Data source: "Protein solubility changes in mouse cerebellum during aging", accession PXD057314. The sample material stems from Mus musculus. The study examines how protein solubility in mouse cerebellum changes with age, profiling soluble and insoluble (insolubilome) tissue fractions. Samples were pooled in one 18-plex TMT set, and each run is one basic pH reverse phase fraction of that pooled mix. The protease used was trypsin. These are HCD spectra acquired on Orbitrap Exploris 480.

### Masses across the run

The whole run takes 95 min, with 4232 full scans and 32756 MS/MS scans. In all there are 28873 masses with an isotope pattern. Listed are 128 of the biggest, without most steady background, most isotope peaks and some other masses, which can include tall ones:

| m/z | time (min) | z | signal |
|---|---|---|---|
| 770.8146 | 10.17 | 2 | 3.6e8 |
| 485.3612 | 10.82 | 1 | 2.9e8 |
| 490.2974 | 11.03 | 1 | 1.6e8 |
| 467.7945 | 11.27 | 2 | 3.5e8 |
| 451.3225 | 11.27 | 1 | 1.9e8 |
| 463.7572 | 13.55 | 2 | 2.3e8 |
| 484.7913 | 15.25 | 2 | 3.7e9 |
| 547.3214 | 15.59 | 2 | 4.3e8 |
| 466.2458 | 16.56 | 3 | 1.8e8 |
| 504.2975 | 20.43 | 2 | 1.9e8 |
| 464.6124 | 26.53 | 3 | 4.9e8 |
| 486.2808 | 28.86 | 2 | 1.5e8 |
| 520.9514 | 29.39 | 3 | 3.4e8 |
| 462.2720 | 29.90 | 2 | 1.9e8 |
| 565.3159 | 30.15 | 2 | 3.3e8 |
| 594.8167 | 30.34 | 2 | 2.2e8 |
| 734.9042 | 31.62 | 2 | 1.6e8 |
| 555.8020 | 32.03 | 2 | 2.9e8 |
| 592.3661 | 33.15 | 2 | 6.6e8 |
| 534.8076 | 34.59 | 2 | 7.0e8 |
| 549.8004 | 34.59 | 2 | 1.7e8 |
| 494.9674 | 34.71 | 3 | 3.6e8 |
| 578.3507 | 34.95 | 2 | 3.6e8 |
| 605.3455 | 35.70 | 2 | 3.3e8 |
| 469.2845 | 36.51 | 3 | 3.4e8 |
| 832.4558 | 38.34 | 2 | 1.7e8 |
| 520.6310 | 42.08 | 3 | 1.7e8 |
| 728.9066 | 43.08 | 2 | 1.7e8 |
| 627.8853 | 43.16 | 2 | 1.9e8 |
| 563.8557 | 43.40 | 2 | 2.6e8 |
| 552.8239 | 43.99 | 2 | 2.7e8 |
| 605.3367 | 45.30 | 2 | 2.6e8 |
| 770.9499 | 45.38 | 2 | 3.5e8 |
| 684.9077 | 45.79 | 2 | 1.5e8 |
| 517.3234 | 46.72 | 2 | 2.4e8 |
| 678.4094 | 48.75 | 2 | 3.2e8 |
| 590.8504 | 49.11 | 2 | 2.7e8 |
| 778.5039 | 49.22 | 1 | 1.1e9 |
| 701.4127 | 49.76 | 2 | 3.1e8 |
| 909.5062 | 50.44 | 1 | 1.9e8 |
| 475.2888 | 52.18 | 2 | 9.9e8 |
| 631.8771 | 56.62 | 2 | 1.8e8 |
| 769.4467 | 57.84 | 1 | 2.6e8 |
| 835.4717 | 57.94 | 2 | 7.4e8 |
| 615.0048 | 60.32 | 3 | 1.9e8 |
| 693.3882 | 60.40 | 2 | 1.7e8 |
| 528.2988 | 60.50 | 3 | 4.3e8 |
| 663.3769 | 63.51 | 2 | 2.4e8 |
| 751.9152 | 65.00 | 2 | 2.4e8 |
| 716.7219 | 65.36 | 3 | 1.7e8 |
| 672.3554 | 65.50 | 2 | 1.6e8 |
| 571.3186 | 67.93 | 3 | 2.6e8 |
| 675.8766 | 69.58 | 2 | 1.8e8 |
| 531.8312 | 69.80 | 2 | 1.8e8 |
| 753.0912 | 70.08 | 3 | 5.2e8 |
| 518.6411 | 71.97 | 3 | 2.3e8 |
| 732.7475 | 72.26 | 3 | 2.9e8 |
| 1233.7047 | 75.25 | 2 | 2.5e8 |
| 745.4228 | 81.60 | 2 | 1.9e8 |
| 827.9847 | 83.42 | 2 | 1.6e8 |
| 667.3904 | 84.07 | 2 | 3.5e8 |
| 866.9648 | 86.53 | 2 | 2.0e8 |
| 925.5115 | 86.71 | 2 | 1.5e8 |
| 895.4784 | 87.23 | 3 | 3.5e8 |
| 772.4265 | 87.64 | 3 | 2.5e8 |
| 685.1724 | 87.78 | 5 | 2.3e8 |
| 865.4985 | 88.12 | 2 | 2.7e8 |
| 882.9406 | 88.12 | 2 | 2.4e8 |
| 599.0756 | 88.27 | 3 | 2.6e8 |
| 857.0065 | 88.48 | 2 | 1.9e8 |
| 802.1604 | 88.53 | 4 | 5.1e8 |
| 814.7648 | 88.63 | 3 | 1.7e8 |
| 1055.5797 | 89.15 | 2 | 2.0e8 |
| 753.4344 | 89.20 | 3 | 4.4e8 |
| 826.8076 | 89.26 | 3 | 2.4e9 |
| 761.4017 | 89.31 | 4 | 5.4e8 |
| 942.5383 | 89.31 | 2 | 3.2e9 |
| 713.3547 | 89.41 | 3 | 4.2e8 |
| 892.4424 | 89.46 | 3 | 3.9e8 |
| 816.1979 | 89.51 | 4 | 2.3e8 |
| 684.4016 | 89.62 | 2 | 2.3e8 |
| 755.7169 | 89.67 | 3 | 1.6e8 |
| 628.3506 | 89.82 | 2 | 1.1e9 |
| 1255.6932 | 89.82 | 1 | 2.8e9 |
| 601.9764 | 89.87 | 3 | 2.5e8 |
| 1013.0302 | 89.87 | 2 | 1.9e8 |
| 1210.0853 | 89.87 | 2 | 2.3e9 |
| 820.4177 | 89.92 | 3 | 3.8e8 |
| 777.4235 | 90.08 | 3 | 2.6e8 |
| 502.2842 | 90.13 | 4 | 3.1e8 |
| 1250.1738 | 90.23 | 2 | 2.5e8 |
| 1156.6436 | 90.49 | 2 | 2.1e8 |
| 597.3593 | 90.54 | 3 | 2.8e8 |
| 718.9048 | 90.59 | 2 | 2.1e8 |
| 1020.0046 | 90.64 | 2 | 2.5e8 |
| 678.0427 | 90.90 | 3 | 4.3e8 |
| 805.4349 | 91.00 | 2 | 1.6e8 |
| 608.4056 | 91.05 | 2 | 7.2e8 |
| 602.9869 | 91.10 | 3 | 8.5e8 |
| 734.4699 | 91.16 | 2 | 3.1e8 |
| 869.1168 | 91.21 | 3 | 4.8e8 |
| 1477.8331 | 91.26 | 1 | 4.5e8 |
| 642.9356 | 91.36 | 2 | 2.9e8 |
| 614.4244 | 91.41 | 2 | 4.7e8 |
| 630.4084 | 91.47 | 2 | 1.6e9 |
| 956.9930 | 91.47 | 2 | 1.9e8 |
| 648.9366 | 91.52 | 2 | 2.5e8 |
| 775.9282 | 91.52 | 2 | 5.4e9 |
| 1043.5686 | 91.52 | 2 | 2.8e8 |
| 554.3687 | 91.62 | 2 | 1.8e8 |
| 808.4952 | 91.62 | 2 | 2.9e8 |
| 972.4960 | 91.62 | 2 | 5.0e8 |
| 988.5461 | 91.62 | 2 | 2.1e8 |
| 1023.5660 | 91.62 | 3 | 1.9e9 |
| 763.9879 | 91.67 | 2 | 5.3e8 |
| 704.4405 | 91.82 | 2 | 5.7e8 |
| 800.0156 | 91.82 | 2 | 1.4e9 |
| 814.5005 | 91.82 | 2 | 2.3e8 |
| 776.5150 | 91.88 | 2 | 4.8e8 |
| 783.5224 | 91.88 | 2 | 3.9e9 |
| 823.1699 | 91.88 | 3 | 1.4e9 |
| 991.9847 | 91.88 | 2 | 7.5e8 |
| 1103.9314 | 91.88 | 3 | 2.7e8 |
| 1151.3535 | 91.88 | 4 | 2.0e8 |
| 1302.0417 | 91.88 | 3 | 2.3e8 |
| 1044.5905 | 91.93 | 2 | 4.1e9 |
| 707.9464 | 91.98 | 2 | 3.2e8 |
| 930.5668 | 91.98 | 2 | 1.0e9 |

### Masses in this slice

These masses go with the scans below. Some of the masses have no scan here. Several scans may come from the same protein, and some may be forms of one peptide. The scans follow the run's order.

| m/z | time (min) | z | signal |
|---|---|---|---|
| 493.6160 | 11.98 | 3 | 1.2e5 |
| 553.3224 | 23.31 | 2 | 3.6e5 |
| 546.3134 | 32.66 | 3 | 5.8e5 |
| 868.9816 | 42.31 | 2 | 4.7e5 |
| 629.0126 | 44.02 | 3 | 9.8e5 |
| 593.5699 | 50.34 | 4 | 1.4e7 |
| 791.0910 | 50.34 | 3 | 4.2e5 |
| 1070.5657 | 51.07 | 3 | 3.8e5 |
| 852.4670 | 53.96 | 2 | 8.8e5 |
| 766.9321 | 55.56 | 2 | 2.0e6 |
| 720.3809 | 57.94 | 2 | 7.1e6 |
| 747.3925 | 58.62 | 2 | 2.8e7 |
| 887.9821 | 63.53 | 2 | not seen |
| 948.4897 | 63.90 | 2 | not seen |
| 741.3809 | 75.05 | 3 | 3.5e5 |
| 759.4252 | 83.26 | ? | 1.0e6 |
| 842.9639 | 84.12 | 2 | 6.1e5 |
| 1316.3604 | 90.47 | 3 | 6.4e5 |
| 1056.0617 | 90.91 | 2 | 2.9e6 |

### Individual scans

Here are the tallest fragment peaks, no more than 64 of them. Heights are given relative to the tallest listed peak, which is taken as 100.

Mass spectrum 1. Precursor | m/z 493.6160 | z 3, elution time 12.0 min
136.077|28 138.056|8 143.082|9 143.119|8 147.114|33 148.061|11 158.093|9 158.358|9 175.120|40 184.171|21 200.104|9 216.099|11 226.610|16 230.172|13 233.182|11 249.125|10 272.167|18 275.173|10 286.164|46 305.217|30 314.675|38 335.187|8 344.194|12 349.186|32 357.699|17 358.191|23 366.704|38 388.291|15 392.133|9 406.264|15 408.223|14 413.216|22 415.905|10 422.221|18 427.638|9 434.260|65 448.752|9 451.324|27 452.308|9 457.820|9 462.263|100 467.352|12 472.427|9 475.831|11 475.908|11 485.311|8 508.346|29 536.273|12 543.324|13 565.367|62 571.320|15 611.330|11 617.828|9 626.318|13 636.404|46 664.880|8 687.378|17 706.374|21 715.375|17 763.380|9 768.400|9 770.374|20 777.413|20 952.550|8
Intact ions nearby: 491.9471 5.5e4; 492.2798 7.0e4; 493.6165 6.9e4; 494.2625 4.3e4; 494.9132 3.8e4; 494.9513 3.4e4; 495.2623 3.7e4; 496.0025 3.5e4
Top candidate: [TMTpro]-EHGSQAGGK[TMTpro]
Reliability: confident
Protein: Clustered mitochondria protein homolog (Cluh, A0A0R4J140)
Explained peaks: 434.260 b1 | 565.367 y3 | 286.164 b2^2+ | 636.404 y4 | 314.675 b3^2+ | 349.186 b4-H2O^2+ | 305.217 cleaved tag | 508.346 y2 | 451.324 y1 | 358.191 b4^2+ | 413.216 b5-H2O^2+ | 422.221 b5^2+ | 715.375 b4 | 687.378 a4 | 571.320 b2 | 406.264 a1 | 543.324 a2

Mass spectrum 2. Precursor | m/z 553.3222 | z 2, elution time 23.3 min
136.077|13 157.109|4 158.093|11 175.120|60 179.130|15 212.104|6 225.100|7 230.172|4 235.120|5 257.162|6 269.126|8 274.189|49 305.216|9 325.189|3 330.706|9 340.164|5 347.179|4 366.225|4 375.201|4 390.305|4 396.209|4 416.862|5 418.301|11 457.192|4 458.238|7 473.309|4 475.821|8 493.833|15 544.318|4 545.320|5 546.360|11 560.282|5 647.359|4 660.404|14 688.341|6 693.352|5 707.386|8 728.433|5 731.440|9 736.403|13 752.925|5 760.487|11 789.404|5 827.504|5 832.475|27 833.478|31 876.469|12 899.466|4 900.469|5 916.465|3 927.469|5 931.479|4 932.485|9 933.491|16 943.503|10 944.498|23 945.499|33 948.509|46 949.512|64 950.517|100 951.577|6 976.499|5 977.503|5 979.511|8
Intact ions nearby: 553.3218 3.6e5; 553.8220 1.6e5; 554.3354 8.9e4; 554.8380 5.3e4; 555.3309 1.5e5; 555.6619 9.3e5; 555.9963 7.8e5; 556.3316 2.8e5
Top candidate: [TMTpro]-LQNAAER
Reliability: confident
Protein: Cytoplasmic dynein 2 heavy chain 1 (Dync2h1, Q45VK7)
Explained peaks: 175.120 y1 | 660.404 b3 | 418.301 b1 | 546.360 b2 | 158.093 y1-NH3 | 305.216 cleaved tag | 731.440 b4 | 688.341 y6 | 560.282 y5 | 390.305 a1 | 157.109 y1-H2O | 375.201 y3 | 544.318 parent-H2O^2+

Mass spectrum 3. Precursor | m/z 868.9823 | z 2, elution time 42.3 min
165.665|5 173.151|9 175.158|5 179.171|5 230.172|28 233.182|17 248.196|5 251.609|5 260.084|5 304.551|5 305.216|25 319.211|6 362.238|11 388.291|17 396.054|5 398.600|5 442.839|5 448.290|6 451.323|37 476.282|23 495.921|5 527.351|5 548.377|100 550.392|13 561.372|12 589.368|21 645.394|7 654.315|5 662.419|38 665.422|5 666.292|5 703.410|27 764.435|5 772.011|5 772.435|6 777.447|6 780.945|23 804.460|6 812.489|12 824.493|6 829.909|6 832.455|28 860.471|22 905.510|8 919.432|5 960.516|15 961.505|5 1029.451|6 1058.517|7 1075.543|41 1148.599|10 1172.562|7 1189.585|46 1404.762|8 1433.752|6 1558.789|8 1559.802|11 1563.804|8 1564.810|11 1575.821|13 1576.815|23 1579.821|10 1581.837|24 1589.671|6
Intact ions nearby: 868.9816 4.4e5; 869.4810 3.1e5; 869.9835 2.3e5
Top candidate: [TMTpro]-GNLNEQDNPK[TMTpro]
Reliability: confident
Protein: Ankyrin repeat domain 12 (Ankrd12, G5E893)
Explained peaks: 548.377 y2 | 1189.585 b8 | 1075.543 b7 | 662.419 y3 | 451.323 y1 | 832.455 b5 | 703.410 b4 | 305.216 cleaved tag | 476.282 b2 | 860.471 parent-NH3^2+ | 589.368 b3 | 960.516 b6 | 561.372 a3 | 362.238 b1 | 1148.599 y7 | 905.510 y5 | 645.394 y3-NH3 | 1058.517 b7-NH3 | 1172.562 b8-NH3 | 777.447 y4 | 804.460 a5 | 448.290 a2

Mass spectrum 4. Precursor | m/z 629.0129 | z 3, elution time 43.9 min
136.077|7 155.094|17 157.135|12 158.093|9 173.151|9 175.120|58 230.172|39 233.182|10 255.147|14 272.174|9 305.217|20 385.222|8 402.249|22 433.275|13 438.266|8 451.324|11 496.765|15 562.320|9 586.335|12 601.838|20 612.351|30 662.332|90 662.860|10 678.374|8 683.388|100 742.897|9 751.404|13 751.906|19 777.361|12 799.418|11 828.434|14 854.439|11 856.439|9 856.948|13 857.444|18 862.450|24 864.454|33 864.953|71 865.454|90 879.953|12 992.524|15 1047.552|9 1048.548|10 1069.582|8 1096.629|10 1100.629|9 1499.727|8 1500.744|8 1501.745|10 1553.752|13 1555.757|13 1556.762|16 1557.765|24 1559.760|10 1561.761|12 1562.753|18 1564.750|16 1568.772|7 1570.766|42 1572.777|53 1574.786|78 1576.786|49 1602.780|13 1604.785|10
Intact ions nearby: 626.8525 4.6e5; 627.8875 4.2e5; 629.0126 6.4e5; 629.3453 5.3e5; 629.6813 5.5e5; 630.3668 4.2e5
Top candidate: [TMTpro]-QENK[TMTpro]DMENLR
Reliability: confident
Protein: Kinectin (Ktn1, Q61595)
Explained peaks: 662.332 y5 | 175.120 y1 | 612.351 b5^2+ | 402.249 y3 | 305.217 cleaved tag | 433.275 b1 | 777.361 y6 | 799.418 b8^2+ | 158.093 y1-NH3 | 562.320 b2 | 385.222 y3-NH3

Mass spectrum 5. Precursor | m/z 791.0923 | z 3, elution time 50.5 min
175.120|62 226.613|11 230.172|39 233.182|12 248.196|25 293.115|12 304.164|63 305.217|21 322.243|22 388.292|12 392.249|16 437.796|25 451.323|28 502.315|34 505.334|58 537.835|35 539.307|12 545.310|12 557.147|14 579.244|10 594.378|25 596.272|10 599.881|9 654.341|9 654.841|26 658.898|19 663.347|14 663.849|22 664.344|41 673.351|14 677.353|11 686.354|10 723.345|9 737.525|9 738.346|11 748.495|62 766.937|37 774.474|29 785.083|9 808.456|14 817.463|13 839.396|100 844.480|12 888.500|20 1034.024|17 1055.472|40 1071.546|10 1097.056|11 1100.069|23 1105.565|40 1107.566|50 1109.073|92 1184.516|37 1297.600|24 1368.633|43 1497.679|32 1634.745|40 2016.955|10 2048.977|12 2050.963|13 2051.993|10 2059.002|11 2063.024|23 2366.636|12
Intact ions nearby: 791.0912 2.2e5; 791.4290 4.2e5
Top candidate: [TMTpro]-K[TMTpro]HEAIETDTAAYEER
Reliability: confident
Protein: Spectrin beta chain (Sptb, Q3UGX2)
Explained peaks: 839.396 y7 | 304.164 y2 | 175.120 y1 | 1368.633 y12 | 1634.745 y14 | 1055.472 y9 | 1184.516 y10 | 766.937 b8^2+ | 537.835 b4^2+ | 502.315 b3^2+ | 1497.679 y13 | 594.378 b5^2+ | 437.796 b2^2+ | 1297.600 y11 | 305.217 cleaved tag | 888.500 b11^2+ | 658.898 b6^2+ | 808.456 b9-H2O^2+ | 817.463 b9^2+ | 293.115 int. YE | 738.346 y6 | 579.244 y4-NH3 | 596.272 y4 | 737.525 b1 | 785.083 parent-H2O^3+

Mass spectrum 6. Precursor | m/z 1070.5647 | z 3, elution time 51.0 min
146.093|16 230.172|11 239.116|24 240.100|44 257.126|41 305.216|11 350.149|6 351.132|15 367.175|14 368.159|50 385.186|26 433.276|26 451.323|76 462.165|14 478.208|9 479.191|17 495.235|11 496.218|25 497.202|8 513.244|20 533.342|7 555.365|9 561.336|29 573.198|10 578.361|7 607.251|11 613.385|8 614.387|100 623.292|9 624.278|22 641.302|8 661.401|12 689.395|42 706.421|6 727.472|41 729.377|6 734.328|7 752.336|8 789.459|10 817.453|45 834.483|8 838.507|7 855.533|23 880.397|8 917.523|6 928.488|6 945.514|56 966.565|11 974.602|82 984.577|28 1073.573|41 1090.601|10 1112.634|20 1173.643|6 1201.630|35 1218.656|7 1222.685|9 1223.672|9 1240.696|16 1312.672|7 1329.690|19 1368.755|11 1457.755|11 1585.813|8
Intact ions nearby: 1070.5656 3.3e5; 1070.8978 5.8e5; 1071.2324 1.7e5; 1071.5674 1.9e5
Top candidate: [TMTpro]-QQQQQQQQQQQQQQQEQLYK[TMTpro]
Reliability: confident
Protein: Protein PRRC2B (Prrc2b, Q7TPM1)
Explained peaks: 614.387 y2 | 451.323 y1 | 945.514 b5 | 817.453 b4 | 689.395 b3 | 727.472 y3 | 1073.573 b6 | 257.126 int. QQ | 1201.630 b7 | 561.336 b2 | 984.577 y5 | 433.276 b1 | 385.186 int. QQQ | 855.533 y4 | 513.244 int. QQQQ | 1112.634 y6 | 1329.690 b8 | 1240.696 y7 | 661.401 a3 | 966.565 y5-H2O | 305.216 cleaved tag | 1368.755 y8 | 1457.755 b9 | 789.459 a4 | 1223.672 y7-NH3 | 1222.685 y7-H2O | 1585.813 b10 | 838.507 y4-NH3 | 1312.672 b8-NH3 | 533.342 a2 | 928.488 b5-NH3 | 917.523 a5 | 1173.643 a7

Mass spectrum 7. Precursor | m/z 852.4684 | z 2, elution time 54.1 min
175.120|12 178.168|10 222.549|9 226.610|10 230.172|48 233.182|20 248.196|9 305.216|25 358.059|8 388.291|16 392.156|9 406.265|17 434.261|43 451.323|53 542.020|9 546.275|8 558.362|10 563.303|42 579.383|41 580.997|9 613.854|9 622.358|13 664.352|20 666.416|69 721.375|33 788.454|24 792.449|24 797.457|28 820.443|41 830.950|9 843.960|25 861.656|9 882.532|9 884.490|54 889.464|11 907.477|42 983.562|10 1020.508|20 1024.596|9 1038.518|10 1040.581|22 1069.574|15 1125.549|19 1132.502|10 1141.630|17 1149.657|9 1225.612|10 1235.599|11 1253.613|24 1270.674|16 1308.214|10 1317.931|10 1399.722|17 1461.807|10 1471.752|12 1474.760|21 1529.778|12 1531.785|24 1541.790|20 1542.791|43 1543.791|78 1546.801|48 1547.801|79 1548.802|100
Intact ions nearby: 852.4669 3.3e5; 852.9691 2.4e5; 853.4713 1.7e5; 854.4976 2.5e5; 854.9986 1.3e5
Top candidate: [TMTpro]-EETGVSMSQK[TMTpro]
Reliability: confident
Protein: Mitochondrial import inner membrane translocase subunit Tim21 (Timm21, Q8CCM6)
Explained peaks: 666.416 y3 | 884.490 y5 | 451.323 y1 | 434.261 b1 | 907.477 b6 | 563.303 b2 | 820.443 b5 | 579.383 y2 | 721.375 b4 | 797.457 y4 | 305.216 cleaved tag | 843.960 parent-NH3^2+ | 792.449 a5 | 1253.613 b9 | 1040.581 y7 | 1020.508 b7-H2O | 664.352 b3 | 1125.549 b8 | 1141.630 y8 | 406.265 a1 | 1270.674 y9 | 889.464 b6-H2O | 1235.599 b9-H2O | 1038.518 b7 | 983.562 y6 | 1225.612 a9

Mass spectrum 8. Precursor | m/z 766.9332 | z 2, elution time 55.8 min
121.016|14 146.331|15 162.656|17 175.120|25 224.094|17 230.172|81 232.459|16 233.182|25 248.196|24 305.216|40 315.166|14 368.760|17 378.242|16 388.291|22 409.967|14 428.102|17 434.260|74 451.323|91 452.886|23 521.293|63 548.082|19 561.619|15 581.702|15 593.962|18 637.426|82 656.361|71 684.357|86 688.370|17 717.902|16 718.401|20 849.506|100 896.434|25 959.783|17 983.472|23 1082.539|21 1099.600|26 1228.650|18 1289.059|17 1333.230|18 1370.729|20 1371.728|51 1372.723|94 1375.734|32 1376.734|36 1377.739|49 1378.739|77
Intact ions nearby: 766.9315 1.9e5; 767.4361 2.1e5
Top candidate: [TMTpro]-ESYPDSVK[TMTpro]
Reliability: confident
Protein: Non-structural maintenance of chromosomes element 1 homolog (Nsmce1, Q9D720)
Explained peaks: 849.506 y5 | 451.323 y1 | 684.357 b3 | 637.426 y3 | 434.260 b1 | 656.361 a3 | 521.293 b2 | 305.216 cleaved tag | 1099.600 y7 | 896.434 b5 | 983.472 b6 | 1082.539 b7

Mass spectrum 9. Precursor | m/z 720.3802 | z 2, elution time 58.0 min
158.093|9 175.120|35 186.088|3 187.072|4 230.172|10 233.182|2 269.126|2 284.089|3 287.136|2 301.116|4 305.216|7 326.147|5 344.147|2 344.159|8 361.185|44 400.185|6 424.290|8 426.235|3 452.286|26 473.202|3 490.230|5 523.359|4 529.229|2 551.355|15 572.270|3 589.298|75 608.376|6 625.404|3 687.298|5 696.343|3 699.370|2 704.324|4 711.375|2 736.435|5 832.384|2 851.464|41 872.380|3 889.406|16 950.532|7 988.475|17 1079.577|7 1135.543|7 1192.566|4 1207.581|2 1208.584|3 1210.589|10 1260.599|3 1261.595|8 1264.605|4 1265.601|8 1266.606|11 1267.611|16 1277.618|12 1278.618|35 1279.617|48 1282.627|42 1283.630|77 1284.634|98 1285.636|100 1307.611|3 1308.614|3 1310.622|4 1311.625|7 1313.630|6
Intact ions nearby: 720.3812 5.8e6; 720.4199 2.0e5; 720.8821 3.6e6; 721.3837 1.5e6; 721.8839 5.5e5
Top candidate: [TMTpro]-FVGQDVEGER
Reliability: confident
Protein: CTP synthase 1 (Ctps1, P70698)
Explained peaks: 589.298 y5 | 361.185 y3 | 851.464 b5 | 175.120 y1 | 452.286 b1 | 988.475 y9 | 889.406 y8 | 551.355 b2 | 158.093 y1-NH3 | 344.159 y3-NH3 | 424.290 a1 | 305.216 cleaved tag | 1079.577 b7 | 950.532 b6 | 608.376 b3 | 400.185 int. VGQD | 687.298 y6-NH3 | 736.435 b4 | 490.230 y4 | 704.324 y6 | 523.359 a2 | 301.116 int. GQD | 473.202 y4-NH3 | 872.380 y8-NH3 | 572.270 y5-NH3 | 287.136 y2-NH3 | 832.384 y7 | 711.375 parent-H2O^2+ | 344.147 int. DVE

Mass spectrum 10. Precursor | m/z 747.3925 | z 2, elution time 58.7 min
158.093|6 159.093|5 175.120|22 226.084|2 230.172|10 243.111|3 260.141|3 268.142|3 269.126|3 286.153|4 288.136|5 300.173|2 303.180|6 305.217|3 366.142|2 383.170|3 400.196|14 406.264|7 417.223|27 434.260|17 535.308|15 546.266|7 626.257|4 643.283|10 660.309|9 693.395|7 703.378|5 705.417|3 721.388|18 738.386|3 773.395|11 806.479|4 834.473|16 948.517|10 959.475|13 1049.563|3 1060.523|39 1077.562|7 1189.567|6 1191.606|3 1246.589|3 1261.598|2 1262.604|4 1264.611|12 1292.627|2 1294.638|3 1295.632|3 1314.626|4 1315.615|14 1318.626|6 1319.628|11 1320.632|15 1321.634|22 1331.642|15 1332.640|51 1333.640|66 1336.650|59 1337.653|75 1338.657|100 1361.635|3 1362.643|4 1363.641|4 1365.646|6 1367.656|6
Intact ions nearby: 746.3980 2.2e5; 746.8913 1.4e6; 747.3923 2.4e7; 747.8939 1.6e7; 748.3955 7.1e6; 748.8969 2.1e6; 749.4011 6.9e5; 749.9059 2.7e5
Top candidate: [TMTpro]-ETWLNENQR
Reliability: confident
Protein: Spectrin beta chain (Sptb, Q3UGX2)
Explained peaks: 1060.523 y8 | 417.223 y3 | 175.120 y1 | 721.388 b3 | 434.260 b1 | 834.473 b4 | 535.308 b2 | 400.196 y3-NH3 | 959.475 y7 | 773.395 y6 | 948.517 b5 | 643.283 y5-NH3 | 660.309 y5 | 406.264 a1 | 693.395 a3 | 1077.562 b6 | 546.266 y4 | 158.093 y1-NH3 | 303.180 y2 | 159.093 W immonium | 703.378 b3-H2O | 806.479 a4 | 286.153 y2-NH3 | 305.217 cleaved tag | 1191.606 b7 | 738.386 parent-H2O^2+ | 1049.563 a6

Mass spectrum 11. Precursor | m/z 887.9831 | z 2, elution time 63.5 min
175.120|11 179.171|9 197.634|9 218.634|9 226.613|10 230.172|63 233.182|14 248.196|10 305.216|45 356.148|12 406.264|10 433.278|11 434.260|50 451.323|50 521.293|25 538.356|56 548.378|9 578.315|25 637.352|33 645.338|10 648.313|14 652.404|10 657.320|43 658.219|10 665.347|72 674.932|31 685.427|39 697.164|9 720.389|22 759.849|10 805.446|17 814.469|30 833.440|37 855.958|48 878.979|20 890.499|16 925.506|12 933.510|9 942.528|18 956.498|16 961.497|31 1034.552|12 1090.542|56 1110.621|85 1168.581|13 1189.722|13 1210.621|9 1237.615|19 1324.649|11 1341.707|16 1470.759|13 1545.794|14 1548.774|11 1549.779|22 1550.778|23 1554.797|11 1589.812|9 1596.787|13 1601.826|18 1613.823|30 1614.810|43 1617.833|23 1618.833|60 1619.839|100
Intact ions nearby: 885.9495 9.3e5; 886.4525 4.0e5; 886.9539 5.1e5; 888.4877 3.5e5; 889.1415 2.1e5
Top candidate: [TMTpro]-ESGSPAQEFSK[TMTpro]
Reliability: confident
Protein: Protein PRRC2B (Prrc2b, Q7TPM1)
Explained peaks: 1110.621 y7 | 665.347 b4 | 1090.542 b8 | 538.356 y2 | 434.260 b1 | 451.323 y1 | 305.216 cleaved tag | 685.427 y3 | 833.440 b6 | 637.352 a4 | 961.497 b7 | 814.469 y4 | 521.293 b2 | 578.315 b3 | 878.979 parent-H2O^2+ | 1237.615 b9 | 942.528 y5 | 805.446 a6 | 1341.707 y10 | 925.506 y5-NH3 | 1324.649 b10 | 406.264 a1

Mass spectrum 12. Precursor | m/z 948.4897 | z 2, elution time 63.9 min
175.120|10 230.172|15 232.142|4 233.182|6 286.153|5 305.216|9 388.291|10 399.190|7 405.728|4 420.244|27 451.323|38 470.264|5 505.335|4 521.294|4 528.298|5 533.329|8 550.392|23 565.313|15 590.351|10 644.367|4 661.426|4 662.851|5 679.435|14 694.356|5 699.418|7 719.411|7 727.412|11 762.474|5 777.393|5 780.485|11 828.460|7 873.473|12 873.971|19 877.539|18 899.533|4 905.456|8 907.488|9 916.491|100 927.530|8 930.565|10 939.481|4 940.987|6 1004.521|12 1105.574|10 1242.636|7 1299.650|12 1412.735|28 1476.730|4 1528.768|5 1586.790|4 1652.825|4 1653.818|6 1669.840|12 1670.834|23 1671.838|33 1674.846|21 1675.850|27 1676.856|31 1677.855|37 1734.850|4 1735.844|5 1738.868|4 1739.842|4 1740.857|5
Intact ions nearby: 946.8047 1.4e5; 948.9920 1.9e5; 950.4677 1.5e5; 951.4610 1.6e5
Top candidate: [TMTpro]-DLGHTVQM[Oxidation]EGYLGR
Reliability: confident
Protein: Spectrin beta chain (Sptb, Q3UGX2)
Explained peaks: 916.491 parent-CH4SO^2+ | 1412.735 y13-CH4SO | 420.244 b1 | 565.313 y5 | 1004.521 y9-CH4SO | 1299.650 y12-CH4SO | 727.412 b4 | 1105.574 y10-CH4SO | 175.120 y1 | 590.351 b3 | 305.216 cleaved tag | 533.329 b2 | 905.456 y8-CH4SO | 927.530 b6 | 1242.636 y11-CH4SO | 699.418 a4 | 828.460 b5 | 694.356 y6 | 528.298 b7^2+ | 777.393 y7-CH4SO | 505.335 a2 | 232.142 y2 | 899.533 a6 | 939.481 parent-H2O^2+ | 1476.730 y13

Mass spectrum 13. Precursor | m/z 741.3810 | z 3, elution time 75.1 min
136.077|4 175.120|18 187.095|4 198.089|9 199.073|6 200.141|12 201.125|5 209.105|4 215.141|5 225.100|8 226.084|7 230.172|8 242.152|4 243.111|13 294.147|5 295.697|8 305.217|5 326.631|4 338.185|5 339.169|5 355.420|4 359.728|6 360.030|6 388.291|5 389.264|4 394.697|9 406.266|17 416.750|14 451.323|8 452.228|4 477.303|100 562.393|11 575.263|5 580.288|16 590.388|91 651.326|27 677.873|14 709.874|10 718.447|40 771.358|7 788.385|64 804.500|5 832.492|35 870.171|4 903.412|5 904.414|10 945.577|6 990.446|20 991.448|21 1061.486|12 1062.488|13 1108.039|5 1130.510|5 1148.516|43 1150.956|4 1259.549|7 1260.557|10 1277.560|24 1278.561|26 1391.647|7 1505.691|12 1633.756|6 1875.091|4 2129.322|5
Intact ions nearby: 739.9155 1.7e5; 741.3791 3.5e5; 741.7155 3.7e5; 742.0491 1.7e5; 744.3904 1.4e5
Top candidate: [TMTpro]-TAIQNLESASDHAQNYR
Reliability: confident
Protein: Intron Large complex component GCFC2 (Gcfc2, Q8BKT3)
Explained peaks: 477.303 b2 | 590.388 b3 | 788.385 y6 | 1148.516 y10 | 718.447 b4 | 832.492 b5 | 651.326 y5 | 1278.561 y11 iso1 | 1277.560 y11 | 991.448 y8 iso1 | 990.446 y8 | 175.120 y1 | 406.266 b1 | 580.288 y4 | 1062.488 y9 iso1 | 243.111 int. QN | 1061.486 y9 | 562.393 a3 | 1260.557 y11-H2O iso1 | 394.697 y6^2+ | 1259.549 y11-H2O | 771.358 y6-NH3 | 945.577 b6 | 305.217 cleaved tag | 338.185 y2 | 1130.510 y10-H2O | 804.500 a5 | 903.412 y7 | 452.228 y3 | 242.152 int. IQ | 136.077 Y immonium | 209.105 int. HA

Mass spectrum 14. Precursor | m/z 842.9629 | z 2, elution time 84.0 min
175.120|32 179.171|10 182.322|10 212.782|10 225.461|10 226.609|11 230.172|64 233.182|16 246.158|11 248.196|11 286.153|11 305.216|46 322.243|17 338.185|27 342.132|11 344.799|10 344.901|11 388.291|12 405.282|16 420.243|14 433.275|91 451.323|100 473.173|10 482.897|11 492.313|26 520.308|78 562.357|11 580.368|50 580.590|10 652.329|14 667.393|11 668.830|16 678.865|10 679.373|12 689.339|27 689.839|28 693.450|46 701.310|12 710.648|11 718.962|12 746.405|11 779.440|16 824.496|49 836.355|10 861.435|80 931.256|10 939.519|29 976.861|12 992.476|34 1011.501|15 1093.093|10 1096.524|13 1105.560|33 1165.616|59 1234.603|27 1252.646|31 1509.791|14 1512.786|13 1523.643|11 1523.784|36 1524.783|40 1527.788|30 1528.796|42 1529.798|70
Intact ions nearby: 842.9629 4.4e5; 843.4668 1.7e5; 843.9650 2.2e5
Top candidate: [TMTpro]-QSPEDMLEK[TMTpro]
Reliability: confident
Protein: Beta-1,3-galactosyltransferase 6 (B3galt6, Q91Z92)
Explained peaks: 451.323 y1 | 433.275 b1 | 861.435 b5 | 520.308 b2 | 1165.616 y7 | 580.368 y2 | 824.496 y4 | 305.216 cleaved tag | 693.450 y3 | 992.476 b6 | 1105.560 b7 | 1252.646 y8 | 939.519 y5 | 1234.603 b8 | 492.313 a2 | 405.282 a1 | 342.132 int. PED | 562.357 y2-H2O | 746.405 b4 | 473.173 int. PEDM

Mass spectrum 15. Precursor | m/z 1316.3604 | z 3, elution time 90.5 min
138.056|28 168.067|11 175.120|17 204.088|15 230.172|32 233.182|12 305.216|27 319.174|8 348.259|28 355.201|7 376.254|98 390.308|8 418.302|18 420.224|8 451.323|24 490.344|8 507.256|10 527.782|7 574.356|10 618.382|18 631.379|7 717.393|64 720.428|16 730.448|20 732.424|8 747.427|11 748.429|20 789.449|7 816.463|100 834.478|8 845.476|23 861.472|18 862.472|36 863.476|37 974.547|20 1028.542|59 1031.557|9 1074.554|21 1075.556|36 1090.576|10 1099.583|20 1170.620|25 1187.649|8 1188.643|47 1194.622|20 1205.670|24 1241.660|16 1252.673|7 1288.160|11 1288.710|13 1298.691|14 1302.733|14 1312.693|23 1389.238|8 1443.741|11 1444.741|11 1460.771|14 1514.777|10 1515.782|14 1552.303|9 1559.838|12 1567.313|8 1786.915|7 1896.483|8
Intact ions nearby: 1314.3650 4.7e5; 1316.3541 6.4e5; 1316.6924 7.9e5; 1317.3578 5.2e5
Top candidate: [TMTpro]-APTGVDSTGVIAGEGPGDDK[TMTpro]AMAAAAPDVPLSTSGR
Reliability: confident
Protein: PH domain leucine-rich repeat-containing protein phosphatase 1 (Phlpp1, Q8CHE4)
Explained peaks: 816.463 y8 | 376.254 b1 | 717.393 y7 | 1028.542 y10 | 348.259 a1 | 305.216 cleaved tag | 1170.620 y12 | 1312.693 y14 | 845.476 b6 | 1099.583 y11 | 1194.622 y22^2+ | 730.448 b5 | 175.120 y1 | 1241.660 y13 | 1515.782 y16 iso1 | 1302.733 b11 | 1559.838 b14 | 1444.741 y15 iso1 | 1443.741 y15 | 1090.576 b9 | 1514.777 y16 | 574.356 b3 | 507.256 y5 | 1031.557 y18^2+ | 319.174 y3 | 1389.238 b24^2+ | 420.224 y4 | 355.201 int. PTGV | 631.379 b4 | 1252.673 b21^2+

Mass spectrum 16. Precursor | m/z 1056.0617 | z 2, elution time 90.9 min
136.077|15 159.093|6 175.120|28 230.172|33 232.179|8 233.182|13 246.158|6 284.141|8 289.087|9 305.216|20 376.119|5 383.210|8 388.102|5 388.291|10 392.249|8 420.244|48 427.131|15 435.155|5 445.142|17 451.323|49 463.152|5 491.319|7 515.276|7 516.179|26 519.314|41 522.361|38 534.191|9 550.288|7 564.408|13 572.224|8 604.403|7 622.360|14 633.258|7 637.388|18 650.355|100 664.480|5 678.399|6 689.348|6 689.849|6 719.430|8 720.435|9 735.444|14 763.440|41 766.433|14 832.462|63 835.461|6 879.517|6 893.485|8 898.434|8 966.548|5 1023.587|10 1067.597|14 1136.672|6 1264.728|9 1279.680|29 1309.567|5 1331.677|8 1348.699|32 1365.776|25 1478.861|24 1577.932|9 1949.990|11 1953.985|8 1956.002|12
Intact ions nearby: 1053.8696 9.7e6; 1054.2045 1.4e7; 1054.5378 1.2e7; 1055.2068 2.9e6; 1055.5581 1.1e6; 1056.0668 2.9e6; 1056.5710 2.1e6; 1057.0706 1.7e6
Top candidate: [Acetyl]-MDSSAVITQISK[TMTpro]EEAR
Reliability: confident
Protein: Carboxy-terminal domain RNA polymerase II polypeptide A small phosphatase 1 (Ctdsp1, P58466)
Explained peaks: 175.120 y1 | 516.179 b5-H2O | 1365.776 y9 | 1478.861 y10 | 305.216 cleaved tag | 445.142 b4-H2O | 1023.587 y6 | 289.087 b2 | 534.191 b5 | 1264.728 y8 | 1577.932 y11 | 633.258 b6 | 1136.672 y7 | 246.158 y2 | 376.119 b3 | 463.152 b4 | 435.155 a4

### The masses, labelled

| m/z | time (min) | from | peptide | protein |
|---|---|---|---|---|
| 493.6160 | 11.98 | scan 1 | [TMTpro]-EHGSQAGGK[TMTpro] | Cluh |
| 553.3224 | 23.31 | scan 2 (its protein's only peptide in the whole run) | [TMTpro]-LQNAAER | Dync2h1 (rests on one peptide) |
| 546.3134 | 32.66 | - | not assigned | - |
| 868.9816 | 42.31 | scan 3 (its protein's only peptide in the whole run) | [TMTpro]-GNLNEQDNPK[TMTpro] | Ankrd12 (rests on one peptide) |
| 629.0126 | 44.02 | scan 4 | [TMTpro]-QENK[TMTpro]DMENLR | Ktn1 |
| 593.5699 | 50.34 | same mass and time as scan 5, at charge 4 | [TMTpro]-K[TMTpro]HEAIETDTAAYEER | Sptb |
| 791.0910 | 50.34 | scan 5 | [TMTpro]-K[TMTpro]HEAIETDTAAYEER | Sptb |
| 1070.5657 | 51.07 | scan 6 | [TMTpro]-QQQQQQQQQQQQQQQEQLYK[TMTpro] | Prrc2b |
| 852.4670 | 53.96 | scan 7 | [TMTpro]-EETGVSMSQK[TMTpro] | Timm21 |
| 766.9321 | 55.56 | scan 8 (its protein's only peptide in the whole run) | [TMTpro]-ESYPDSVK[TMTpro] | Nsmce1 (rests on one peptide) |
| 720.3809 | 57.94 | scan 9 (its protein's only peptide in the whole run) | [TMTpro]-FVGQDVEGER | Ctps1 (rests on one peptide) |
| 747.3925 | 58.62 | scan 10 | [TMTpro]-ETWLNENQR | Sptb |
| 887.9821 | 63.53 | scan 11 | [TMTpro]-ESGSPAQEFSK[TMTpro] | Prrc2b |
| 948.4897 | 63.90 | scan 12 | [TMTpro]-DLGHTVQM[Oxidation]EGYLGR | Sptb |
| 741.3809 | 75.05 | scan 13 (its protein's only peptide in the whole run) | [TMTpro]-TAIQNLESASDHAQNYR | Gcfc2 (rests on one peptide) |
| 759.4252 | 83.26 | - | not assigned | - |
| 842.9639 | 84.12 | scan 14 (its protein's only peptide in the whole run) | [TMTpro]-QSPEDMLEK[TMTpro] | B3galt6 (rests on one peptide) |
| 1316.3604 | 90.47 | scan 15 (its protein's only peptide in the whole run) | [TMTpro]-APTGVDSTGVIAGEGPGDDK[TMTpro]AMAAAAPDVPLSTSGR | Phlpp1 (rests on one peptide) |
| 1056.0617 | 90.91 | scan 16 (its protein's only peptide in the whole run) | [Acetyl]-MDSSAVITQISK[TMTpro]EEAR | Ctdsp1 (rests on one peptide) |

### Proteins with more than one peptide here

- Scans 5, 10 and 12: 3 peptides of Spectrin beta chain (Sptb, Q3UGX2). These scans cover residues 435-443, 463-477 and 2175-2188 of its 2329 residues.
- Scans 6 and 11: 2 peptides of Protein PRRC2B (Prrc2b, Q7TPM1). These scans cover residues 618-628 and 640-659 of its 1486 residues.